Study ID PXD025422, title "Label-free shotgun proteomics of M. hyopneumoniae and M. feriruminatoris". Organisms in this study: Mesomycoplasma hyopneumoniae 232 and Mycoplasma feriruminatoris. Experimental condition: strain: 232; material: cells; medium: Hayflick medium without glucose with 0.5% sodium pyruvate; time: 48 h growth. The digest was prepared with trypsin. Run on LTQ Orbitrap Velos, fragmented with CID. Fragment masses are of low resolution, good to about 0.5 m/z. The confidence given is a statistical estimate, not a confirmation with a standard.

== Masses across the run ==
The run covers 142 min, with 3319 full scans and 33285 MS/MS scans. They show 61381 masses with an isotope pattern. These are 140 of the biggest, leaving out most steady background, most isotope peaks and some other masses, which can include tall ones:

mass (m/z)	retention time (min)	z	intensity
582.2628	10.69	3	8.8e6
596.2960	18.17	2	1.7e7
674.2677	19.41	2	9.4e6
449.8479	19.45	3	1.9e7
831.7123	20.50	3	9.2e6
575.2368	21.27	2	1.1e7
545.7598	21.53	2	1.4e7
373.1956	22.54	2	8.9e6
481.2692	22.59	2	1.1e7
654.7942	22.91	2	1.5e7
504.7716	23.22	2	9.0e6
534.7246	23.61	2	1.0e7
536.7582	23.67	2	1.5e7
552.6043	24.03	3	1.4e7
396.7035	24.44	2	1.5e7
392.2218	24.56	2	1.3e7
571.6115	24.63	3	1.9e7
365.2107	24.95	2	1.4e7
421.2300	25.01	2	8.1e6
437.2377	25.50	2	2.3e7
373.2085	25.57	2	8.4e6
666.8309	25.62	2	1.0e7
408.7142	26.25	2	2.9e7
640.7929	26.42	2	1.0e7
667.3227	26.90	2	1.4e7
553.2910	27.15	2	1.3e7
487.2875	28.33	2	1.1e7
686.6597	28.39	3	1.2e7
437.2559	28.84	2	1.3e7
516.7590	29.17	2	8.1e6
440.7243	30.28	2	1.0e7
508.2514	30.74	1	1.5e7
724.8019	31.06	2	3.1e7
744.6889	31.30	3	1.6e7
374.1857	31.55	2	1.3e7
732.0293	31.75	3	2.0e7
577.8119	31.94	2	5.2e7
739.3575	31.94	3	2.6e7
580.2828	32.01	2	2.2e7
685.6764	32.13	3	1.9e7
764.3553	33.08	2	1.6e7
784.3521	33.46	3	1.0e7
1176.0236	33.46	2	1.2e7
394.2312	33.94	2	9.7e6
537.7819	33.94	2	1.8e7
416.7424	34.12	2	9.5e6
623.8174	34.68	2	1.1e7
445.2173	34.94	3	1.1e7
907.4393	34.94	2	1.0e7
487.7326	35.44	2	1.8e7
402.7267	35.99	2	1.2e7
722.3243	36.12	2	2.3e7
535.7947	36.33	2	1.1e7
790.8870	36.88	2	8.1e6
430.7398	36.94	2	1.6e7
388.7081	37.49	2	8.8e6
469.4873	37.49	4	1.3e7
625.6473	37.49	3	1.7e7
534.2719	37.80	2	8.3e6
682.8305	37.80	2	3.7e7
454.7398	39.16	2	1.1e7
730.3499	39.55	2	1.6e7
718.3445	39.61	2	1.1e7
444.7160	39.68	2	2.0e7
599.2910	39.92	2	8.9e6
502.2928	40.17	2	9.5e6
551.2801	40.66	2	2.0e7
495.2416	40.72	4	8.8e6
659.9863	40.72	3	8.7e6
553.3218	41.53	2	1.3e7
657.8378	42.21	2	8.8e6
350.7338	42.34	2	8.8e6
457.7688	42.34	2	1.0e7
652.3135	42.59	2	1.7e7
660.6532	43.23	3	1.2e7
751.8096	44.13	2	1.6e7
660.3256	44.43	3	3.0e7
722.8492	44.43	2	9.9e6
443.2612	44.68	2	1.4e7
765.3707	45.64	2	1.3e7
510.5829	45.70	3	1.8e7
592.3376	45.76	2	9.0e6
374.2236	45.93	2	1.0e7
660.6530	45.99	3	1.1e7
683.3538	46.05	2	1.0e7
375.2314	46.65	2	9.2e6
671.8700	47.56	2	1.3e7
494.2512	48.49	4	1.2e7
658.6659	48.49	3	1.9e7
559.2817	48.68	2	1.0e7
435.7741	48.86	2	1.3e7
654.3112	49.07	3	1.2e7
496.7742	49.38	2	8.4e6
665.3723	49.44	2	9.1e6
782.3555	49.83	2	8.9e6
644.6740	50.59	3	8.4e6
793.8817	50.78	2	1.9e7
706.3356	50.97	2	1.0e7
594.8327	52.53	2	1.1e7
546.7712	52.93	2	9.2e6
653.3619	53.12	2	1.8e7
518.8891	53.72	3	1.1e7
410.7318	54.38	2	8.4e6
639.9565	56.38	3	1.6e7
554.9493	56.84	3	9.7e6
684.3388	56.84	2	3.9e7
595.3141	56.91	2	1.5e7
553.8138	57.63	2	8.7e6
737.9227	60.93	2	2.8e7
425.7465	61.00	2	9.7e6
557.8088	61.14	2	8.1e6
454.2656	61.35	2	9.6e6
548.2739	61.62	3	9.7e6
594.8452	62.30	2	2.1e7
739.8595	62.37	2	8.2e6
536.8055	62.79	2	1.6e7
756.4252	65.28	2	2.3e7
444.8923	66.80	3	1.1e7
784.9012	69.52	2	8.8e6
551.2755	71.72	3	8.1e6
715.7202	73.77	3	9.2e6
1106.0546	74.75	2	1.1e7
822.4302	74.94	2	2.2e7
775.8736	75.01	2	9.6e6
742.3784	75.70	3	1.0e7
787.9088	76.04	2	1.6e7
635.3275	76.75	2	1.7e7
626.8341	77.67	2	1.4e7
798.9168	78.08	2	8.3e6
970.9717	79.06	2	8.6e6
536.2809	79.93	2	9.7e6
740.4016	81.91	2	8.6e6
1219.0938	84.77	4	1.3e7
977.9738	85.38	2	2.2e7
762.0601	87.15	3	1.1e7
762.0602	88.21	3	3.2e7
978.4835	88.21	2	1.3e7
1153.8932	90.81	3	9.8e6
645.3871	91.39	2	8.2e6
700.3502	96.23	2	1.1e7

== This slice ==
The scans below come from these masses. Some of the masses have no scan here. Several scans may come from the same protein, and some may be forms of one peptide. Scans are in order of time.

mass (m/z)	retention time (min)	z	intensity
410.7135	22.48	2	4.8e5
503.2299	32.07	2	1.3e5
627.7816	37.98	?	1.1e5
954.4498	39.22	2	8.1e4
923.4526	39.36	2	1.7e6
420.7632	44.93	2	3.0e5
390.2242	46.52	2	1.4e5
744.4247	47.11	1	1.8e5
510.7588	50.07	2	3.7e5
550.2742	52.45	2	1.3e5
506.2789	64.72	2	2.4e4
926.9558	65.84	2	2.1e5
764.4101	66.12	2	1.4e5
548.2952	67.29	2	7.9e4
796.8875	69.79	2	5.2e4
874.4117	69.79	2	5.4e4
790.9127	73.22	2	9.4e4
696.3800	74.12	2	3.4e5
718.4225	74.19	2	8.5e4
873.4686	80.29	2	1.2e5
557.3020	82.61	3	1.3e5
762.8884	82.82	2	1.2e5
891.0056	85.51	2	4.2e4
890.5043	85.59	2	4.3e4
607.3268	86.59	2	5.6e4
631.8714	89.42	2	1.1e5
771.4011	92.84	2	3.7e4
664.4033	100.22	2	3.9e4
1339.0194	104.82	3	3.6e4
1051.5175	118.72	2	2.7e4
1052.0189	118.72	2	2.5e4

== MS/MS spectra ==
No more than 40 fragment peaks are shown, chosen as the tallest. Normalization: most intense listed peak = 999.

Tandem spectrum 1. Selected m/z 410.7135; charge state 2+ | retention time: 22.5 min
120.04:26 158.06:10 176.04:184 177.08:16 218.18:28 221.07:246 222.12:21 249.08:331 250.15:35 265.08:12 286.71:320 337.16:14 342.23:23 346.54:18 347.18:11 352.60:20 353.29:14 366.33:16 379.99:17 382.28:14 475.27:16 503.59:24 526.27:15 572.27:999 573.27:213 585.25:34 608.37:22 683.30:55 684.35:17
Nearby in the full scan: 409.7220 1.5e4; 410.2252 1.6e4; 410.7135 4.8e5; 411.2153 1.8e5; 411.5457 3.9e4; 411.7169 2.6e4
Shortlist:
- FTPQEAK | 0.99
Fragment matches: 218.18 y2, 347.18 y3, 572.27 y5, 286.71 y5 2+, 249.08 b2, 585.25 b5-H2O, 221.07 a2, 573.27 y5 M+1

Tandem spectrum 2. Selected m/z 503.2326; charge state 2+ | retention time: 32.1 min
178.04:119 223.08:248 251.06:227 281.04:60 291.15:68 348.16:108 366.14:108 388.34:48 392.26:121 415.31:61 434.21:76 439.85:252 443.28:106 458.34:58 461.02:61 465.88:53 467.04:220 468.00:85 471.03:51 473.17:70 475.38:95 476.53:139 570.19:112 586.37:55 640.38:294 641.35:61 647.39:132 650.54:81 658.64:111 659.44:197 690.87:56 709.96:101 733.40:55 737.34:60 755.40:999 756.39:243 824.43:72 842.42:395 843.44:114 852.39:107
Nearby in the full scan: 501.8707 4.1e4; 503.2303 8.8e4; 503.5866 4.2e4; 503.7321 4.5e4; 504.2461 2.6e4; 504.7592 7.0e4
Shortlist:
- YSDFTTGSK | 0.98
Fragment matches: 291.15 y3, 392.26 y4, 640.38 y6, 755.40 y7, 842.42 y8, 251.06 b2, 366.14 b3, 475.38 y5-H2O, 737.34 y7-H2O, 824.43 y8-H2O, 348.16 b3-H2O, 223.08 a2, 586.37 a5, 641.35 y6 M+1, 756.39 y7 M+1, 843.44 y8 M+1

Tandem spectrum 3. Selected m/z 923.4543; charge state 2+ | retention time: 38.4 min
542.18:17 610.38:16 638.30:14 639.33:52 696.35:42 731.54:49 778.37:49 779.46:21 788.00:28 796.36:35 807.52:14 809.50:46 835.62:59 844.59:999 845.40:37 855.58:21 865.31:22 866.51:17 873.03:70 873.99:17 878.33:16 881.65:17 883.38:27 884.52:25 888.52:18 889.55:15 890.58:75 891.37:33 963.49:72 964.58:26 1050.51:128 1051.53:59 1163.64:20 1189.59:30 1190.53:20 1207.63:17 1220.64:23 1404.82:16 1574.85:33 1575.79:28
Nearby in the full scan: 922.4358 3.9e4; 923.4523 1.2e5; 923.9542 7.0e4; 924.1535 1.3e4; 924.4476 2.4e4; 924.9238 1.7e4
Shortlist: no peptide assigned

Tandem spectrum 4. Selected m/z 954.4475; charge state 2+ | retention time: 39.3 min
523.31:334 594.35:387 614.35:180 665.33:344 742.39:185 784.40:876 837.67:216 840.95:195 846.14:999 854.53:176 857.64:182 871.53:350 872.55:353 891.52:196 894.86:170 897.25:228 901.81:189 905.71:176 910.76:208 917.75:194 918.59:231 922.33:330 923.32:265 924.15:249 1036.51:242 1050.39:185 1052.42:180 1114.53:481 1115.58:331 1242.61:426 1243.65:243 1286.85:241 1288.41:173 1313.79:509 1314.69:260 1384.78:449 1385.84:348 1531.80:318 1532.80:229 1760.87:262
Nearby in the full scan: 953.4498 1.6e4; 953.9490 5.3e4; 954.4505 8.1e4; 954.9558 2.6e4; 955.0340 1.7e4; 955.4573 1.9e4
Shortlist: unassigned

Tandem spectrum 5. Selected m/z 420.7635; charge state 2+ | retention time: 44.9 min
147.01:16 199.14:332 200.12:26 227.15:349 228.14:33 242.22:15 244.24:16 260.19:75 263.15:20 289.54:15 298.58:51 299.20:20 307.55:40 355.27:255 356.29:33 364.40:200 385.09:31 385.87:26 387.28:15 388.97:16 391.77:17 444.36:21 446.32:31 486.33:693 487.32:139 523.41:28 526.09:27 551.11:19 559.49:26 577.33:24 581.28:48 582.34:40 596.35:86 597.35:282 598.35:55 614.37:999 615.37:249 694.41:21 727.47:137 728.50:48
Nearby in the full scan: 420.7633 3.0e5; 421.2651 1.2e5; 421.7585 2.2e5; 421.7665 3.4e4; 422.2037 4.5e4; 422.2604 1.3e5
Shortlist:
- ILQPELK | 0.99
Fragment matches: 260.19 y2, 486.33 y4, 614.37 y5, 727.47 y6, 364.40 y6 2+, 227.15 b2, 355.27 b3, 581.28 b5, 694.41 b6, 242.22 y2-H2O, 596.35 y5-H2O, 597.35 y5-NH3, 199.14 a2, 356.29 b3 M+1, 487.32 y4 M+1, 598.35 y5-NH3 M+1, 615.37 y5 M+1, 728.50 y6 M+1

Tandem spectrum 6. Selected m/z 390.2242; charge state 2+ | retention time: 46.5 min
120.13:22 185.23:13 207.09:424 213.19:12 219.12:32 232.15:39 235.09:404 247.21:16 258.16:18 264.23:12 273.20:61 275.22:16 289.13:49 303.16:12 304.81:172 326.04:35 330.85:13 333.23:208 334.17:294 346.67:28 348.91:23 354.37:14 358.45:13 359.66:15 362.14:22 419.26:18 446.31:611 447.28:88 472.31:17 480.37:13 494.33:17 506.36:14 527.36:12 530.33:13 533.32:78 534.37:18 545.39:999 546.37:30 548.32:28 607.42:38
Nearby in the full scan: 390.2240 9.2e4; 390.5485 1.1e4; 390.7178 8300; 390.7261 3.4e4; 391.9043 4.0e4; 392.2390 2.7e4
Shortlist:
- SFVITGR | 0.99
Fragment matches: 232.15 y2, 333.23 y3, 446.31 y4, 545.39 y5, 273.20 y5 2+, 346.67 y6 2+, 235.09 b2, 334.17 b3, 447.28 b4, 548.32 b5, 207.09 a2, 120.13 imm F, 546.37 y5 M+1

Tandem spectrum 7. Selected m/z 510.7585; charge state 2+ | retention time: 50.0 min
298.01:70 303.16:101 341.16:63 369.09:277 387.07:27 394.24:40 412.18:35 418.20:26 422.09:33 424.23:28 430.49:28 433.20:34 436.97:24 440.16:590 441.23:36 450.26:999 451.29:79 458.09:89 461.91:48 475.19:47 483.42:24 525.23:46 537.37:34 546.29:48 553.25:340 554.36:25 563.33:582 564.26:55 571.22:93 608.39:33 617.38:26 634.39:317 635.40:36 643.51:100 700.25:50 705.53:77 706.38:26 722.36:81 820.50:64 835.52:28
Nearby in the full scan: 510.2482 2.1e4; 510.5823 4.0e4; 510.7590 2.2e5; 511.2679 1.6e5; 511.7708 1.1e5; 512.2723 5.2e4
Shortlist:
- EADAAIFQR | 0.99
Fragment matches: 303.16 y2, 450.26 y3, 563.33 y4, 634.39 y5, 705.53 y6, 820.50 y7, 387.07 b4, 458.09 b5, 571.22 b6, 433.20 y3-NH3, 546.29 y4-NH3, 617.38 y5-NH3, 369.09 b4-H2O, 440.16 b5-H2O, 553.25 b6-H2O, 700.25 b7-H2O, 441.23 b5-H2O M+1, 451.29 y3 M+1, 554.36 b6-H2O M+1, 564.26 y4 M+1, 635.40 y5 M+1, 706.38 y6 M+1

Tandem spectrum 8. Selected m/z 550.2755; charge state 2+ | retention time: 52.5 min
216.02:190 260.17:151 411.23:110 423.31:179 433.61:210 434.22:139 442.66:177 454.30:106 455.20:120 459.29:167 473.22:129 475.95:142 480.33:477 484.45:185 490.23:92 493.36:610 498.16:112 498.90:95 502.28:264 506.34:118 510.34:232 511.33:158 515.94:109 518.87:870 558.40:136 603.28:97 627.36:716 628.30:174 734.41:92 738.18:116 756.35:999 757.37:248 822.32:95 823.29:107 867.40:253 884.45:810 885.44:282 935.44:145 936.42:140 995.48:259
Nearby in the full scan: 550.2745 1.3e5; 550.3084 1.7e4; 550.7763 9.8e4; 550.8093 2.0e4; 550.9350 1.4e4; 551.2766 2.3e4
Shortlist:
- NTQEFGYIK | 0.99
Fragment matches: 260.17 y2, 423.31 y3, 480.33 y4, 627.36 y5, 756.35 y6, 884.45 y7, 442.66 y7 2+, 493.36 y8 2+, 216.02 b2, 473.22 b4, 867.40 y7-NH3, 455.20 b4-H2O, 603.28 b5-NH3, 822.32 b7-H2O, 823.29 b7-NH3, 935.44 b8-H2O, 628.30 y5 M+1, 757.37 y6 M+1, 885.44 y7 M+1

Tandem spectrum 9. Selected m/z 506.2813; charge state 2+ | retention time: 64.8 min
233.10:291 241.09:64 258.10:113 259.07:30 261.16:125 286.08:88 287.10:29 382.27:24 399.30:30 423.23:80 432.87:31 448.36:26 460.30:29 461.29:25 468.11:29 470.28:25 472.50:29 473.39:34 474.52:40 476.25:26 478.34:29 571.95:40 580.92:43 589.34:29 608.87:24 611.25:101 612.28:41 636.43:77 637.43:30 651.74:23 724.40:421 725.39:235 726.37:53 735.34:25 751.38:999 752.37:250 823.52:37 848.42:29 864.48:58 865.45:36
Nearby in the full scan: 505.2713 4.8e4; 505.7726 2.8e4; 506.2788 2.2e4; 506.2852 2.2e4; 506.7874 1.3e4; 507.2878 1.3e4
Shortlist:
- FIDNVYLK | 0.99
Fragment matches: 423.23 y3, 636.43 y5, 751.38 y6, 864.48 y7, 432.87 y7 2+, 261.16 b2, 589.34 b5, 752.37 b6, 865.45 b7, 735.34 b6-NH3, 848.42 b7-NH3, 233.10 a2, 724.40 a6, 637.43 y5 M+1

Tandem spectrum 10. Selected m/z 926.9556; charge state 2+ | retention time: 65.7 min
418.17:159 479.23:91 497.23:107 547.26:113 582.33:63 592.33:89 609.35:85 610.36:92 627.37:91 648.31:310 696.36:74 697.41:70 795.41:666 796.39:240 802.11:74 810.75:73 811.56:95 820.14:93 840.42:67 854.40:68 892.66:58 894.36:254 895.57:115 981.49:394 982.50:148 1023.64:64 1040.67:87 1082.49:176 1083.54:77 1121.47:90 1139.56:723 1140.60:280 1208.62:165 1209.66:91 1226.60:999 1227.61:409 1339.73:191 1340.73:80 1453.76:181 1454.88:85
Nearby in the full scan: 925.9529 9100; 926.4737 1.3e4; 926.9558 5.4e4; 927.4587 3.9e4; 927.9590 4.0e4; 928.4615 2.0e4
Shortlist:
- LTGGANLSGTSVFTEGEGR | 0.99
Fragment matches: 418.17 y4, 547.26 y5, 648.31 y6, 795.41 y7, 894.36 y8, 981.49 y9, 1082.49 y10, 1139.56 y11, 1226.60 y12, 1339.73 y13, 1453.76 y14, 820.14 y17 2+, 627.37 b7, 1121.47 y11-H2O, 1208.62 y12-H2O, 497.23 b6-NH3, 609.35 b7-H2O, 610.36 b7-NH3, 696.36 b8-H2O, 854.40 b10-H2O, 796.39 y7 M+1, 982.50 y9 M+1, 1083.54 y10 M+1, 1140.60 y11 M+1, 1209.66 y12-H2O M+1, 1227.61 y12 M+1, 1340.73 y13 M+1, 1454.88 y14 M+1

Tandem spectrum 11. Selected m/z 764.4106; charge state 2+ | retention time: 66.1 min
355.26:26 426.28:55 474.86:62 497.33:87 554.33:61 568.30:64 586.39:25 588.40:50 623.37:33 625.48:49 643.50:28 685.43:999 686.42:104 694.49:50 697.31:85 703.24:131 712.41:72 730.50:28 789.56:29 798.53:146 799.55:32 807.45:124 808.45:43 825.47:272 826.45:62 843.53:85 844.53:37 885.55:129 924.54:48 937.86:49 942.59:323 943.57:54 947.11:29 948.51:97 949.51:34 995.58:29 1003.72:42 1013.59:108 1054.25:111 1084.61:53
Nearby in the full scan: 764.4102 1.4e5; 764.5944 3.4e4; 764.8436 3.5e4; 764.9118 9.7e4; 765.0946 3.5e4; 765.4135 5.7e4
Shortlist:
- ASITAAAGSLPGDLQR | 0.90
Fragment matches: 588.40 y5, 685.43 y6, 798.53 y7, 885.55 y8, 942.59 y9, 1013.59 y10, 586.39 b7, 643.50 b8, 730.50 b9, 843.53 b10, 924.54 y9-H2O, 995.58 y10-H2O, 355.26 b4-H2O, 426.28 b5-H2O, 497.33 b6-H2O, 568.30 b7-H2O, 625.48 b8-H2O, 712.41 b9-H2O, 825.47 b10-H2O, 686.42 y6 M+1, 799.55 y7 M+1, 826.45 b10-H2O M+1, 844.53 b10 M+1, 943.57 y9 M+1

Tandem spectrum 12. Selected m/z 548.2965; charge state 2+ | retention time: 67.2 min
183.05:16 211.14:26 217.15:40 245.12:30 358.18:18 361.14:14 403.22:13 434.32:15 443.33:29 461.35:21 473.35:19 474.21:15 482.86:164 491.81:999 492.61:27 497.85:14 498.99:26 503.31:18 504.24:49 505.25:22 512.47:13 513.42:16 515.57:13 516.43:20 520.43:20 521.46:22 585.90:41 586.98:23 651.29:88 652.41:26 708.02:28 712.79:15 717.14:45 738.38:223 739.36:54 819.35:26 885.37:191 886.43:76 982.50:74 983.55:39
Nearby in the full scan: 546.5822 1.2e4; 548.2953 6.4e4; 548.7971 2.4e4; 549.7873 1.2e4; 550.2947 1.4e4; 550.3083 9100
Shortlist:
- IPFSFTQAGK | 0.95
Fragment matches: 403.22 y4, 504.24 y5, 651.29 y6, 738.38 y7, 885.37 y8, 443.33 y8 2+, 982.50 y9, 491.81 y9 2+, 211.14 b2, 358.18 b3, 482.86 y9-H2O 2+, 505.25 y5 M+1, 652.41 y6 M+1, 739.36 y7 M+1, 886.43 y8 M+1, 983.55 y9 M+1

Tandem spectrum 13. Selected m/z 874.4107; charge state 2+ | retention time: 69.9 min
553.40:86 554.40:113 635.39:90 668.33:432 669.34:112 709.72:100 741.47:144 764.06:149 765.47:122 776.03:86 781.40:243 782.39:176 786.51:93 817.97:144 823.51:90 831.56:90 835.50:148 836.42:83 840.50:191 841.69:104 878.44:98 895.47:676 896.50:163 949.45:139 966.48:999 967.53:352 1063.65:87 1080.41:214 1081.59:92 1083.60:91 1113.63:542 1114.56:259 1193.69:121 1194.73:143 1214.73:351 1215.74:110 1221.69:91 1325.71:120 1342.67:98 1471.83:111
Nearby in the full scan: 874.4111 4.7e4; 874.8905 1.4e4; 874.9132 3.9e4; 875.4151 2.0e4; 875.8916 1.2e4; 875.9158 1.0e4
Shortlist:
- IYEQTFANINDYEK | 0.99
Fragment matches: 554.40 y4, 668.33 y5, 781.40 y6, 895.47 y7, 966.48 y8, 1113.63 y9, 1214.73 y10, 1342.67 y11, 1471.83 y12, 817.97 y13 2+, 635.39 b5, 782.39 b6, 1194.73 b10, 878.44 y7-NH3, 1325.71 y11-NH3, 765.47 b6-NH3, 835.50 b7-H2O, 1063.65 b9-NH3, 949.45 b8-H2O or y8-NH3, 669.34 y5 M+1, 896.50 y7 M+1, 1114.56 y9 M+1, 1215.74 y10 M+1

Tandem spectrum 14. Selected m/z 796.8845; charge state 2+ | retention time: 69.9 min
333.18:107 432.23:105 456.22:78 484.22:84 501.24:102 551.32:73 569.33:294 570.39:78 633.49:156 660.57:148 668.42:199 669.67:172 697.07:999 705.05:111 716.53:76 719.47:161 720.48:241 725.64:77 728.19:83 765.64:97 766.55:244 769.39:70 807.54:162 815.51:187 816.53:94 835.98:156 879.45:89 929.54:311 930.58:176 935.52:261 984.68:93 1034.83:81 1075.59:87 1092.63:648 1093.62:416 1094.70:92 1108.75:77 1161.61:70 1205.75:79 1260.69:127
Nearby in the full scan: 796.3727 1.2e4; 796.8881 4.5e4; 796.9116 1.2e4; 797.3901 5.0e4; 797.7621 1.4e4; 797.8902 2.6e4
Shortlist:
- SGENIYNFVHVGEK | 0.90
Fragment matches: 333.18 y3, 432.23 y4, 569.33 y5, 668.42 y6, 815.51 y7, 929.54 y8, 1092.63 y9, 1205.75 y10, 660.57 y11 2+, 501.24 b5, 1161.61 b10, 1260.69 b11, 551.32 y5-H2O, 456.22 y8-H2O 2+, 1075.59 y9-NH3, 484.22 b5-NH3, 570.39 y5 M+1, 816.53 y7 M+1, 930.58 y8 M+1, 1093.62 y9 M+1

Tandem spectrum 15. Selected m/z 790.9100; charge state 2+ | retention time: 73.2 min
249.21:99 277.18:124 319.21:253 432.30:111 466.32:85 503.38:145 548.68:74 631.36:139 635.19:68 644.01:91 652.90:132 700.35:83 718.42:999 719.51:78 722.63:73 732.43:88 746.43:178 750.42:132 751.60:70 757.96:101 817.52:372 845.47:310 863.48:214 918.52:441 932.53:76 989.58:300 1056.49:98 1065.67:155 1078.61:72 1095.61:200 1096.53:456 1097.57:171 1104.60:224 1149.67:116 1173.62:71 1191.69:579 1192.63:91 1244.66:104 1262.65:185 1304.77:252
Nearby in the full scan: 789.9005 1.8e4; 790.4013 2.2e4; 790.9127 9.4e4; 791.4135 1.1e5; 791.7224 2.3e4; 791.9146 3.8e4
Shortlist:
- YLISDATVSQALN[+0.9840]GK | 0.95
Fragment matches: 319.21 y3, 432.30 y4, 503.38 y5, 631.36 y6, 718.42 y7, 817.52 y8, 918.52 y9, 989.58 y10, 1104.60 y11, 1191.69 y12, 1304.77 y13, 652.90 y13 2+, 277.18 b2, 863.48 b8, 1078.61 b10, 1149.67 b11, 1262.65 b12, 1173.62 y12-H2O, 644.01 y13-H2O 2+, 746.43 b7-H2O, 845.47 b8-H2O, 932.53 b9-H2O, 1244.66 b12-H2O, 249.21 a2, 700.35 y7-H2O or y14-H2O 2+, 719.51 y7 M+1, 1192.63 y12 M+1

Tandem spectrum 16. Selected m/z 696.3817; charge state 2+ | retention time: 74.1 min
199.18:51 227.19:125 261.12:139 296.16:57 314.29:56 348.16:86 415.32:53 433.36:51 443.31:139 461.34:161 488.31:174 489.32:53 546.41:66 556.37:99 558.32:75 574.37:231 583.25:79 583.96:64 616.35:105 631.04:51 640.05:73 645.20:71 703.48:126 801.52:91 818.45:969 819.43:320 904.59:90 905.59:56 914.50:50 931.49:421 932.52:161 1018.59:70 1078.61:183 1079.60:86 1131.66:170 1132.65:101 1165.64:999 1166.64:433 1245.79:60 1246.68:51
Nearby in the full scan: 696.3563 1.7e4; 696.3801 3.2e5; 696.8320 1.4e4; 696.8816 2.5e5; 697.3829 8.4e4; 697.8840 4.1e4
Shortlist:
- IISFLDSQNINK | 0.99
Fragment matches: 261.12 y2, 488.31 y4, 616.35 y5, 703.48 y6, 818.45 y7, 931.49 y8, 1078.61 y9, 1165.64 y10, 583.25 y10 2+, 640.05 y11 2+, 227.19 b2, 314.29 b3, 461.34 b4, 574.37 b5, 904.59 b8, 1018.59 b9, 1131.66 b10, 1245.79 b11, 801.52 y7-NH3, 914.50 y8-NH3, 631.04 y11-H2O 2+, 296.16 b3-H2O, 443.31 b4-H2O, 556.37 b5-H2O, 199.18 a2, 433.36 a4, 546.41 a5, 489.32 y4 M+1, 819.43 y7 M+1, 905.59 b8 M+1, 932.52 y8 M+1, 1079.60 y9 M+1, 1132.65 b10 M+1, 1166.64 y10 M+1, 1246.68 b11 M+1

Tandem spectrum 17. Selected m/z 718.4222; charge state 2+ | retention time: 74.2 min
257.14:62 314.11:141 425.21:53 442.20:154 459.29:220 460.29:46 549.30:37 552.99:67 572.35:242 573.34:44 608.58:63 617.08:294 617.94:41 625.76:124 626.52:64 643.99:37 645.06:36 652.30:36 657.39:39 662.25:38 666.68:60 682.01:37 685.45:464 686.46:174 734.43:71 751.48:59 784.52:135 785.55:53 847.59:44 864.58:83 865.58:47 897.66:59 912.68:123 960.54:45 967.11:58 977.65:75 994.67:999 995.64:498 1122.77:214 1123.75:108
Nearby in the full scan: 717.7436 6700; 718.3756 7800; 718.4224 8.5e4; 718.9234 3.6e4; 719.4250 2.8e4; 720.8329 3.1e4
Shortlist:
- NAQQPLVIIGGGIR | 0.99
Fragment matches: 459.29 y5, 572.35 y6, 685.45 y7, 784.52 y8, 897.66 y9, 994.67 y10, 1122.77 y11, 625.76 y12 2+, 314.11 b3, 442.20 b4, 652.30 b6, 751.48 b7, 864.58 b8, 425.21 b4-NH3, 734.43 b7-NH3, 847.59 b8-NH3, 960.54 b9-NH3, 460.29 y5 M+1, 573.34 y6 M+1, 686.46 y7 M+1, 785.55 y8 M+1, 865.58 b8 M+1, 995.64 y10 M+1, 1123.75 y11 M+1

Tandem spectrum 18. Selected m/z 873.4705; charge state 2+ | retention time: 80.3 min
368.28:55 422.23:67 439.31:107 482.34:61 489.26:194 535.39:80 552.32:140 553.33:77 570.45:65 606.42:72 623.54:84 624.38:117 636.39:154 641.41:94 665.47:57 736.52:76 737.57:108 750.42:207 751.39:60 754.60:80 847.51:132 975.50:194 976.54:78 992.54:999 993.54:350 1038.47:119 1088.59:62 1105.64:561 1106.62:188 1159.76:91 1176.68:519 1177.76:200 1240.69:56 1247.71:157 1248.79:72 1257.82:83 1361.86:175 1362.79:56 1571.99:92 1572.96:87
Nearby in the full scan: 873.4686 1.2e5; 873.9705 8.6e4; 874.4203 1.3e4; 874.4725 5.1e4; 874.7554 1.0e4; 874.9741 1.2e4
Shortlist:
- IASLNAAIQNNFSNIR | 0.99
Fragment matches: 489.26 y4, 636.39 y5, 750.42 y6, 992.54 y8, 1105.64 y9, 1176.68 y10, 1247.71 y11, 1361.86 y12, 570.45 b6, 641.41 b7, 754.60 b8, 1257.82 b12, 1571.99 b15, 847.51 y7-NH3, 975.50 y8-NH3, 1088.59 y9-NH3, 368.28 b4-NH3, 482.34 b5-NH3, 552.32 b6-H2O, 623.54 b7-H2O, 624.38 b7-NH3, 736.52 b8-H2O, 737.57 b8-NH3, 1240.69 b12-NH3, 751.39 y6 M+1, 976.54 y8-NH3 M+1, 993.54 y8 M+1, 1106.62 y9 M+1, 1177.76 y10 M+1, 1248.79 y11 M+1, 1362.79 y12 M+1, 1572.96 b15 M+1

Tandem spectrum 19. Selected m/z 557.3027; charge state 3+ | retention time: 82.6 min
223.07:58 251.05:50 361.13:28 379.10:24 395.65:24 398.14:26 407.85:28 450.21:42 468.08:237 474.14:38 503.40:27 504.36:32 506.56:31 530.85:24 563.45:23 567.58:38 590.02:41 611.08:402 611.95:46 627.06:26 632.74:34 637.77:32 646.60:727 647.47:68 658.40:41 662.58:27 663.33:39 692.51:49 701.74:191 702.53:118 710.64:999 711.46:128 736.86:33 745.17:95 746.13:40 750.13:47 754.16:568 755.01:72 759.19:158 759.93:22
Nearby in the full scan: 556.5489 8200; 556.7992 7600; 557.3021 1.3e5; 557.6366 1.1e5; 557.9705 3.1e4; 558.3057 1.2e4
Shortlist:
- YSQASSQLLEFLRK | 0.99
Fragment matches: 563.45 y4, 692.51 y5, 567.58 y9 2+, 611.08 y10 2+, 646.60 y11 2+, 710.64 y12 2+, 754.16 y13 2+, 251.05 b2, 379.10 b3, 450.21 b4, 468.08 y12-H2O 3+, 745.17 y13-H2O 2+, 361.13 b3-H2O, 223.07 a2, 701.74 y12-H2O 2+ or y12-NH3 2+

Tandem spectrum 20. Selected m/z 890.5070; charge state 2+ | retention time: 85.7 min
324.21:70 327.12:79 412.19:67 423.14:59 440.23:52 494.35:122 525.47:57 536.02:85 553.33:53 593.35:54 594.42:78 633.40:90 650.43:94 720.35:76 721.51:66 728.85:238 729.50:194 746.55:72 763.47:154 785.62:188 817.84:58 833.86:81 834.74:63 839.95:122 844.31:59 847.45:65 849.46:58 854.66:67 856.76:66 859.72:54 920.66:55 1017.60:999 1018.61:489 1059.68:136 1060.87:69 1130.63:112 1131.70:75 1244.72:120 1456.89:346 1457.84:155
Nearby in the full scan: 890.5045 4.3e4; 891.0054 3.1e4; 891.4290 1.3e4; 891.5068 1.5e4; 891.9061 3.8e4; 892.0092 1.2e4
Shortlist:
- IPLPDNLPAQQVSFIK | 0.99
Fragment matches: 494.35 y4, 593.35 y5, 849.46 y7, 920.66 y8, 1017.60 y9, 1130.63 y10, 1244.72 y11, 1456.89 y13, 728.85 y13 2+, 785.62 y14 2+, 833.86 y15 2+, 324.21 b3, 650.43 b6, 763.47 b7, 1059.68 b10, 633.40 b6-NH3, 746.55 b7-NH3, 1018.61 y9 M+1, 1060.87 b10 M+1, 1131.70 y10 M+1, 1457.84 y13 M+1

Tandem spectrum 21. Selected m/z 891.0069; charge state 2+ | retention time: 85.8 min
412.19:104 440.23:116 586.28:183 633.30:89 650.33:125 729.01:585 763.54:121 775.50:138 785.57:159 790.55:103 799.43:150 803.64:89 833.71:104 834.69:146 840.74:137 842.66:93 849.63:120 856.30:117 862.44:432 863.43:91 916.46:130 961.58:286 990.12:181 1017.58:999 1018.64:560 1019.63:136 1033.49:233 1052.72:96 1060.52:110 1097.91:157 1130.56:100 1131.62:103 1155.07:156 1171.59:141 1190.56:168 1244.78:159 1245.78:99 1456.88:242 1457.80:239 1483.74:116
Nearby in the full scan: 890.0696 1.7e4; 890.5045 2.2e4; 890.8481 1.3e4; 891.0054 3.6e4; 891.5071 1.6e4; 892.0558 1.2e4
Shortlist:
- IPLPDNLPAQQVSFIK with an M+1 precursor | 0.90
Fragment matches: 849.63 y7, 1017.58 y9, 1244.78 y11, 1456.88 y13, 729.01 y13 2+, 785.57 y14 2+, 650.33 b6, 763.54 b7, 633.30 b6-NH3, 1018.64 y9 M+1, 1245.78 y11 M+1, 1457.80 y13 M+1

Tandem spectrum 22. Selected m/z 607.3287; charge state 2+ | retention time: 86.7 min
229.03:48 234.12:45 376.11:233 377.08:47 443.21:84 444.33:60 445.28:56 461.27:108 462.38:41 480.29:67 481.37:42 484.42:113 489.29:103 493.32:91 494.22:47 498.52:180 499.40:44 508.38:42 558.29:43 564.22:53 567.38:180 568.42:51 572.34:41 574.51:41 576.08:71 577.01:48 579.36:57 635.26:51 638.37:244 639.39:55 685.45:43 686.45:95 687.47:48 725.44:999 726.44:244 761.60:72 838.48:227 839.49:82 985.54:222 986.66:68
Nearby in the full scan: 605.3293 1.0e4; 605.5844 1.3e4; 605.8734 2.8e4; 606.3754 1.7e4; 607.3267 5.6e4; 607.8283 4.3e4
Shortlist:
- LDFLSASFVSK | 0.99
Fragment matches: 234.12 y2, 480.29 y4, 567.38 y5, 638.37 y6, 725.44 y7, 838.48 y8, 985.54 y9, 493.32 y9 2+, 229.03 b2, 376.11 b3, 489.29 b4, 484.42 y9-H2O 2+, 558.29 b5-H2O, 461.27 a4, 377.08 b3 M+1, 568.42 y5 M+1, 639.39 y6 M+1, 726.44 y7 M+1, 839.49 y8 M+1, 986.66 y9 M+1

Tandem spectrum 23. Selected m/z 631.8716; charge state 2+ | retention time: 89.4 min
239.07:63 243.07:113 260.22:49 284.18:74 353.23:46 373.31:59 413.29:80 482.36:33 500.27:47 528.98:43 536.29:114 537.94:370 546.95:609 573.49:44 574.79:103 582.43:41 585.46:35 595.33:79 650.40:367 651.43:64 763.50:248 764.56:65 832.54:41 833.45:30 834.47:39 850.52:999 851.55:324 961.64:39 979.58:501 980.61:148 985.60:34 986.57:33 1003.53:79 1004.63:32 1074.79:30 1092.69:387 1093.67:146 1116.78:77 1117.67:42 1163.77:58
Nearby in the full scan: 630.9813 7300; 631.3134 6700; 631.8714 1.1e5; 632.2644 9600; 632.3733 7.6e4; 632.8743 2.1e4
Shortlist:
- VALESLNYLLK | 0.99
Fragment matches: 260.22 y2, 373.31 y3, 536.29 y4, 650.40 y5, 763.50 y6, 850.52 y7, 979.58 y8, 1092.69 y9, 546.95 y9 2+, 1163.77 y10, 582.43 y10 2+, 284.18 b3, 413.29 b4, 500.27 b5, 1003.53 b9, 1116.78 b10, 243.07 y2-NH3, 832.54 y7-H2O, 961.64 y8-H2O, 537.94 y9-H2O 2+, 482.36 b5-H2O, 595.33 b6-H2O, 985.60 b9-H2O, 585.46 a6, 651.43 y5 M+1, 764.56 y6 M+1, 851.55 y7 M+1, 980.61 y8 M+1, 1004.63 b9 M+1, 1093.67 y9 M+1, 1117.67 b10 M+1

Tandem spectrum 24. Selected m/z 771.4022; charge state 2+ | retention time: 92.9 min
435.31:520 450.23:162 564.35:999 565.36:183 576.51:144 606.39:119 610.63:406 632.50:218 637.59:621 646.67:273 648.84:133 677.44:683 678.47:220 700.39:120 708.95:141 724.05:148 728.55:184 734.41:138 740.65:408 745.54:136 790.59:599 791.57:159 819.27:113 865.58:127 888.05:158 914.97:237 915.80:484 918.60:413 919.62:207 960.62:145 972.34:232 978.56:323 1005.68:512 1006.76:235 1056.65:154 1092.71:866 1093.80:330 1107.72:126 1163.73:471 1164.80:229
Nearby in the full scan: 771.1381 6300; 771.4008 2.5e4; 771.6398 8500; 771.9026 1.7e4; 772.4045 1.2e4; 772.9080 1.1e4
Relative to scan 19, the neutral mass is about 128.10 Da lighter. Shared peaks include scan 19's b4. Moved by the same mass, divided by the ion's charge: that scan's y4 to 435.31 (y3 here), y5 to 564.35 (y4 here), y12 2+ to 646.67 (y11 2+ here).
Shortlist:
- YSQASSQLLEFLR | 0.99
Fragment matches: 435.31 y3, 564.35 y4, 677.44 y5, 790.59 y6, 918.60 y7, 1005.68 y8, 1092.71 y9, 1163.73 y10, 646.67 y11 2+, 450.23 b4, 865.58 b8, 978.56 b9, 1107.72 b10, 606.39 b6-H2O, 734.41 b7-H2O, 960.62 b9-H2O, 565.36 y4 M+1, 678.47 y5 M+1, 791.57 y6 M+1, 919.62 y7 M+1, 1006.76 y8 M+1, 1093.80 y9 M+1, 1164.80 y10 M+1

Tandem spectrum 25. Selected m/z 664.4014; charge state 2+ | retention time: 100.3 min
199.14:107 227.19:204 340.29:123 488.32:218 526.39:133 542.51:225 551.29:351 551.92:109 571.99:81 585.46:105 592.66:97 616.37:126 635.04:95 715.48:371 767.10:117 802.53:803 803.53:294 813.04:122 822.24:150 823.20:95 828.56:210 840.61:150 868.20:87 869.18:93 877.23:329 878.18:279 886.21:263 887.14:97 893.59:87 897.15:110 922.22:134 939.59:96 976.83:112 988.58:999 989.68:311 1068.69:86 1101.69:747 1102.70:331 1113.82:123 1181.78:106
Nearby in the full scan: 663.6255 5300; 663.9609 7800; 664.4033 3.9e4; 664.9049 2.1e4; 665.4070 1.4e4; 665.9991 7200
Shortlist:
- ILIWSNIVELK | 0.99
Fragment matches: 488.32 y4, 715.48 y6, 802.53 y7, 988.58 y8, 1101.69 y9, 551.29 y9 2+, 227.19 b2, 340.29 b3, 526.39 b4, 840.61 b7, 939.59 b8, 1068.69 b9, 1181.78 b10, 542.51 y9-H2O 2+, 199.14 a2, 585.46 a5, 803.53 y7 M+1, 989.68 y8 M+1, 1102.70 y9 M+1

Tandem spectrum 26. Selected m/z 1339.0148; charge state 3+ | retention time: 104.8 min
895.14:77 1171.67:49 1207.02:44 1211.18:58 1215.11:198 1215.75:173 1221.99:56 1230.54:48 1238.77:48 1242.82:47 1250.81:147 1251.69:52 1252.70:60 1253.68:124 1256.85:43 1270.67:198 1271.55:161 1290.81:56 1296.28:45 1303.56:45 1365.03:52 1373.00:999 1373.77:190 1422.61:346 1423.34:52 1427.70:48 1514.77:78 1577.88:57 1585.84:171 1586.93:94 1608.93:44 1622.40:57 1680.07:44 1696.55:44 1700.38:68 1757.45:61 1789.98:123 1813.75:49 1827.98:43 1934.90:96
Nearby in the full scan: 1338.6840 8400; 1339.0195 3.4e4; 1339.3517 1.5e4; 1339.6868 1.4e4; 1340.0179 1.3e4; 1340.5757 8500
Shortlist:
- LDQGNETNWIVPFAPGSAISQPN[+0.9840]PQNPANNQVLIELK | 0.35
- LDQGNETNWIVPFAPGSAISQPNPQN[+0.9840]PANNQVLIELK | 0.10
- another sequence or form | 0.55
Fragment matches for the first candidate: 1238.77 y11, 1577.88 y14, 1789.98 y16, 1215.75 y23 2+, 1373.00 y26 2+, 1422.61 y27 2+, 1680.07 y31 2+, 1171.67 b10, 1270.67 b11, 1514.77 b13, 1585.84 b14, 1757.45 b33 2+, 1934.90 b36 2+, 1252.70 b11-H2O, 1253.68 b11-NH3, 1271.55 b11 M+1, 1586.93 b14 M+1

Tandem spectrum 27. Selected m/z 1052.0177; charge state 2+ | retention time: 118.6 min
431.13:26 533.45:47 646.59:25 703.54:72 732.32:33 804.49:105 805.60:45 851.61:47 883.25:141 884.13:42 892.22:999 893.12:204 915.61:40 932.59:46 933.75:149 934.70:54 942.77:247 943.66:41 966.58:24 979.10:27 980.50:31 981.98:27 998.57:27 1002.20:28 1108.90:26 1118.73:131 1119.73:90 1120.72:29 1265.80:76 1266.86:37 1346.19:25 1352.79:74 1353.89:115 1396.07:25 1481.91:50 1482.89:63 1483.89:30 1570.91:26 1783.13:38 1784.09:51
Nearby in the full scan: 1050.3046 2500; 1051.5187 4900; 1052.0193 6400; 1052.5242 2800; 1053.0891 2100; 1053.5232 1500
Shortlist:
- SMTPGFESFWQTGLSLVSK with an M+1 precursor | 0.98
Fragment matches: 533.45 y5, 646.59 y6, 703.54 y7, 804.49 y8, 932.59 y9, 1118.73 y10, 1265.80 y11, 1352.79 y12, 1481.91 y13, 1783.13 y16, 892.22 y16 2+, 942.77 y17 2+, 915.61 y9-NH3, 883.25 y16-H2O 2+, 933.75 y17-H2O 2+, 732.32 b7-H2O, 966.58 b9-H2O, 805.60 y8 M+1, 1119.73 y10 M+1, 1266.86 y11 M+1, 1784.09 y16 M+1

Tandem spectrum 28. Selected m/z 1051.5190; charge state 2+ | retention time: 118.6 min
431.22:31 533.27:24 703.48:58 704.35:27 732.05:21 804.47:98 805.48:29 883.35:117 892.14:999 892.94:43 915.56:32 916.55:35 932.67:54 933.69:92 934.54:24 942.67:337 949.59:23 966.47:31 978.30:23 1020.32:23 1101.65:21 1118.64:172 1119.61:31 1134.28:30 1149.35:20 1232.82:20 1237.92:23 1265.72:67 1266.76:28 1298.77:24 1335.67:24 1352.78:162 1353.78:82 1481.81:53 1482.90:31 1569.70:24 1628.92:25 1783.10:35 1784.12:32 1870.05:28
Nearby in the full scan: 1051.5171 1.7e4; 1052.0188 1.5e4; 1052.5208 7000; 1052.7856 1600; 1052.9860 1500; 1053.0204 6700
Shortlist:
- SMTPGFESFWQTGLSLVSK | 0.99
Fragment matches: 533.27 y5, 703.48 y7, 804.47 y8, 932.67 y9, 1118.64 y10, 1265.72 y11, 1352.78 y12, 1481.81 y13, 1628.92 y14, 892.14 y16 2+, 942.67 y17 2+, 1298.77 b11, 1569.70 b14, 915.56 y9-NH3, 1101.65 y10-NH3, 1335.67 y12-NH3, 933.69 y17-H2O 2+, 966.47 b9-H2O, 883.35 y16-H2O 2+ or y16-NH3 2+, 704.35 y7 M+1, 805.48 y8 M+1, 1119.61 y10 M+1, 1266.76 y11 M+1, 1353.78 y12 M+1, 1482.90 y13 M+1

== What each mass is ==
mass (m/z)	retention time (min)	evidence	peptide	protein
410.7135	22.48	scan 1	FTPQEAK	secD
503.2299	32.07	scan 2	YSDFTTGSK	iolD
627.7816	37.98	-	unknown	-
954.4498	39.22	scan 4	unknown	-
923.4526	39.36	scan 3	unknown	-
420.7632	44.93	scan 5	ILQPELK	secD
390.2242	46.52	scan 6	SFVITGR	secD
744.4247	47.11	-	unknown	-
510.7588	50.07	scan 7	EADAAIFQR	secD
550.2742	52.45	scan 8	NTQEFGYIK	iolD
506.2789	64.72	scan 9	FIDNVYLK	iolD
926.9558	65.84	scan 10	LTGGANLSGTSVFTEGEGR	secD
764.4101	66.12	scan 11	ASITAAAGSLPGDLQR	iolD
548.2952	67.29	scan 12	IPFSFTQAGK	iolD
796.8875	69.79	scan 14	SGENIYNFVHVGEK	secD
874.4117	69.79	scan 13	IYEQTFANINDYEK	secD
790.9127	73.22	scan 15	YLISDATVSQALN[+0.9840]GK	secD
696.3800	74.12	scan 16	IISFLDSQNINK	secD
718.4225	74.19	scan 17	NAQQPLVIIGGGIR	iolD
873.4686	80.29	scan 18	IASLNAAIQNNFSNIR	secD
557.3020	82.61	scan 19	YSQASSQLLEFLRK	iolD
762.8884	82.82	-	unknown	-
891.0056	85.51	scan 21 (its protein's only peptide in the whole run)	IPLPDNLPAQQVSFIK with an M+1 precursor	mhp413 (rests on one peptide)
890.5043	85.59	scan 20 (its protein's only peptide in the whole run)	IPLPDNLPAQQVSFIK	mhp413 (rests on one peptide)
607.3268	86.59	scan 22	LDFLSASFVSK	secD
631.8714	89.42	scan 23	VALESLNYLLK	iolD
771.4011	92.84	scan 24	YSQASSQLLEFLR	iolD
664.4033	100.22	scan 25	ILIWSNIVELK	secD
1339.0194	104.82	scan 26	LDQGNETNWIVPFAPGSAISQPN[+0.9840]PQNPANNQVLIELK (only a guess)	secD, if the peptide is right
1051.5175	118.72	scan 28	SMTPGFESFWQTGLSLVSK	iolD
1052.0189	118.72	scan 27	SMTPGFESFWQTGLSLVSK with an M+1 precursor	iolD

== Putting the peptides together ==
- Scans 1, 5, 6, 7, 10, 13, 14, 15, 16, 18, 22 and 25: 12 peptides of Protein translocase subunit SecF (secD, Q601R2, Mesomycoplasma hyopneumoniae). These scans cover residues 76-103, 213-223, 237-250, 261-267, 276-304, 319-329, 596-607, 638-653 and 852-865 of its 865 residues. Scan 26 may belong here too.
- Scans 2, 8, 9, 11, 12, 17, 19, 23, 24, 27 and 28: 10 peptides of Myo-inositol catabolism (iolD, Q601Q2, Mesomycoplasma hyopneumoniae). These scans cover residues 16-23, 229-256, 259-268, 307-315, 348-367, 445-460 and 616-634 of its 656 residues.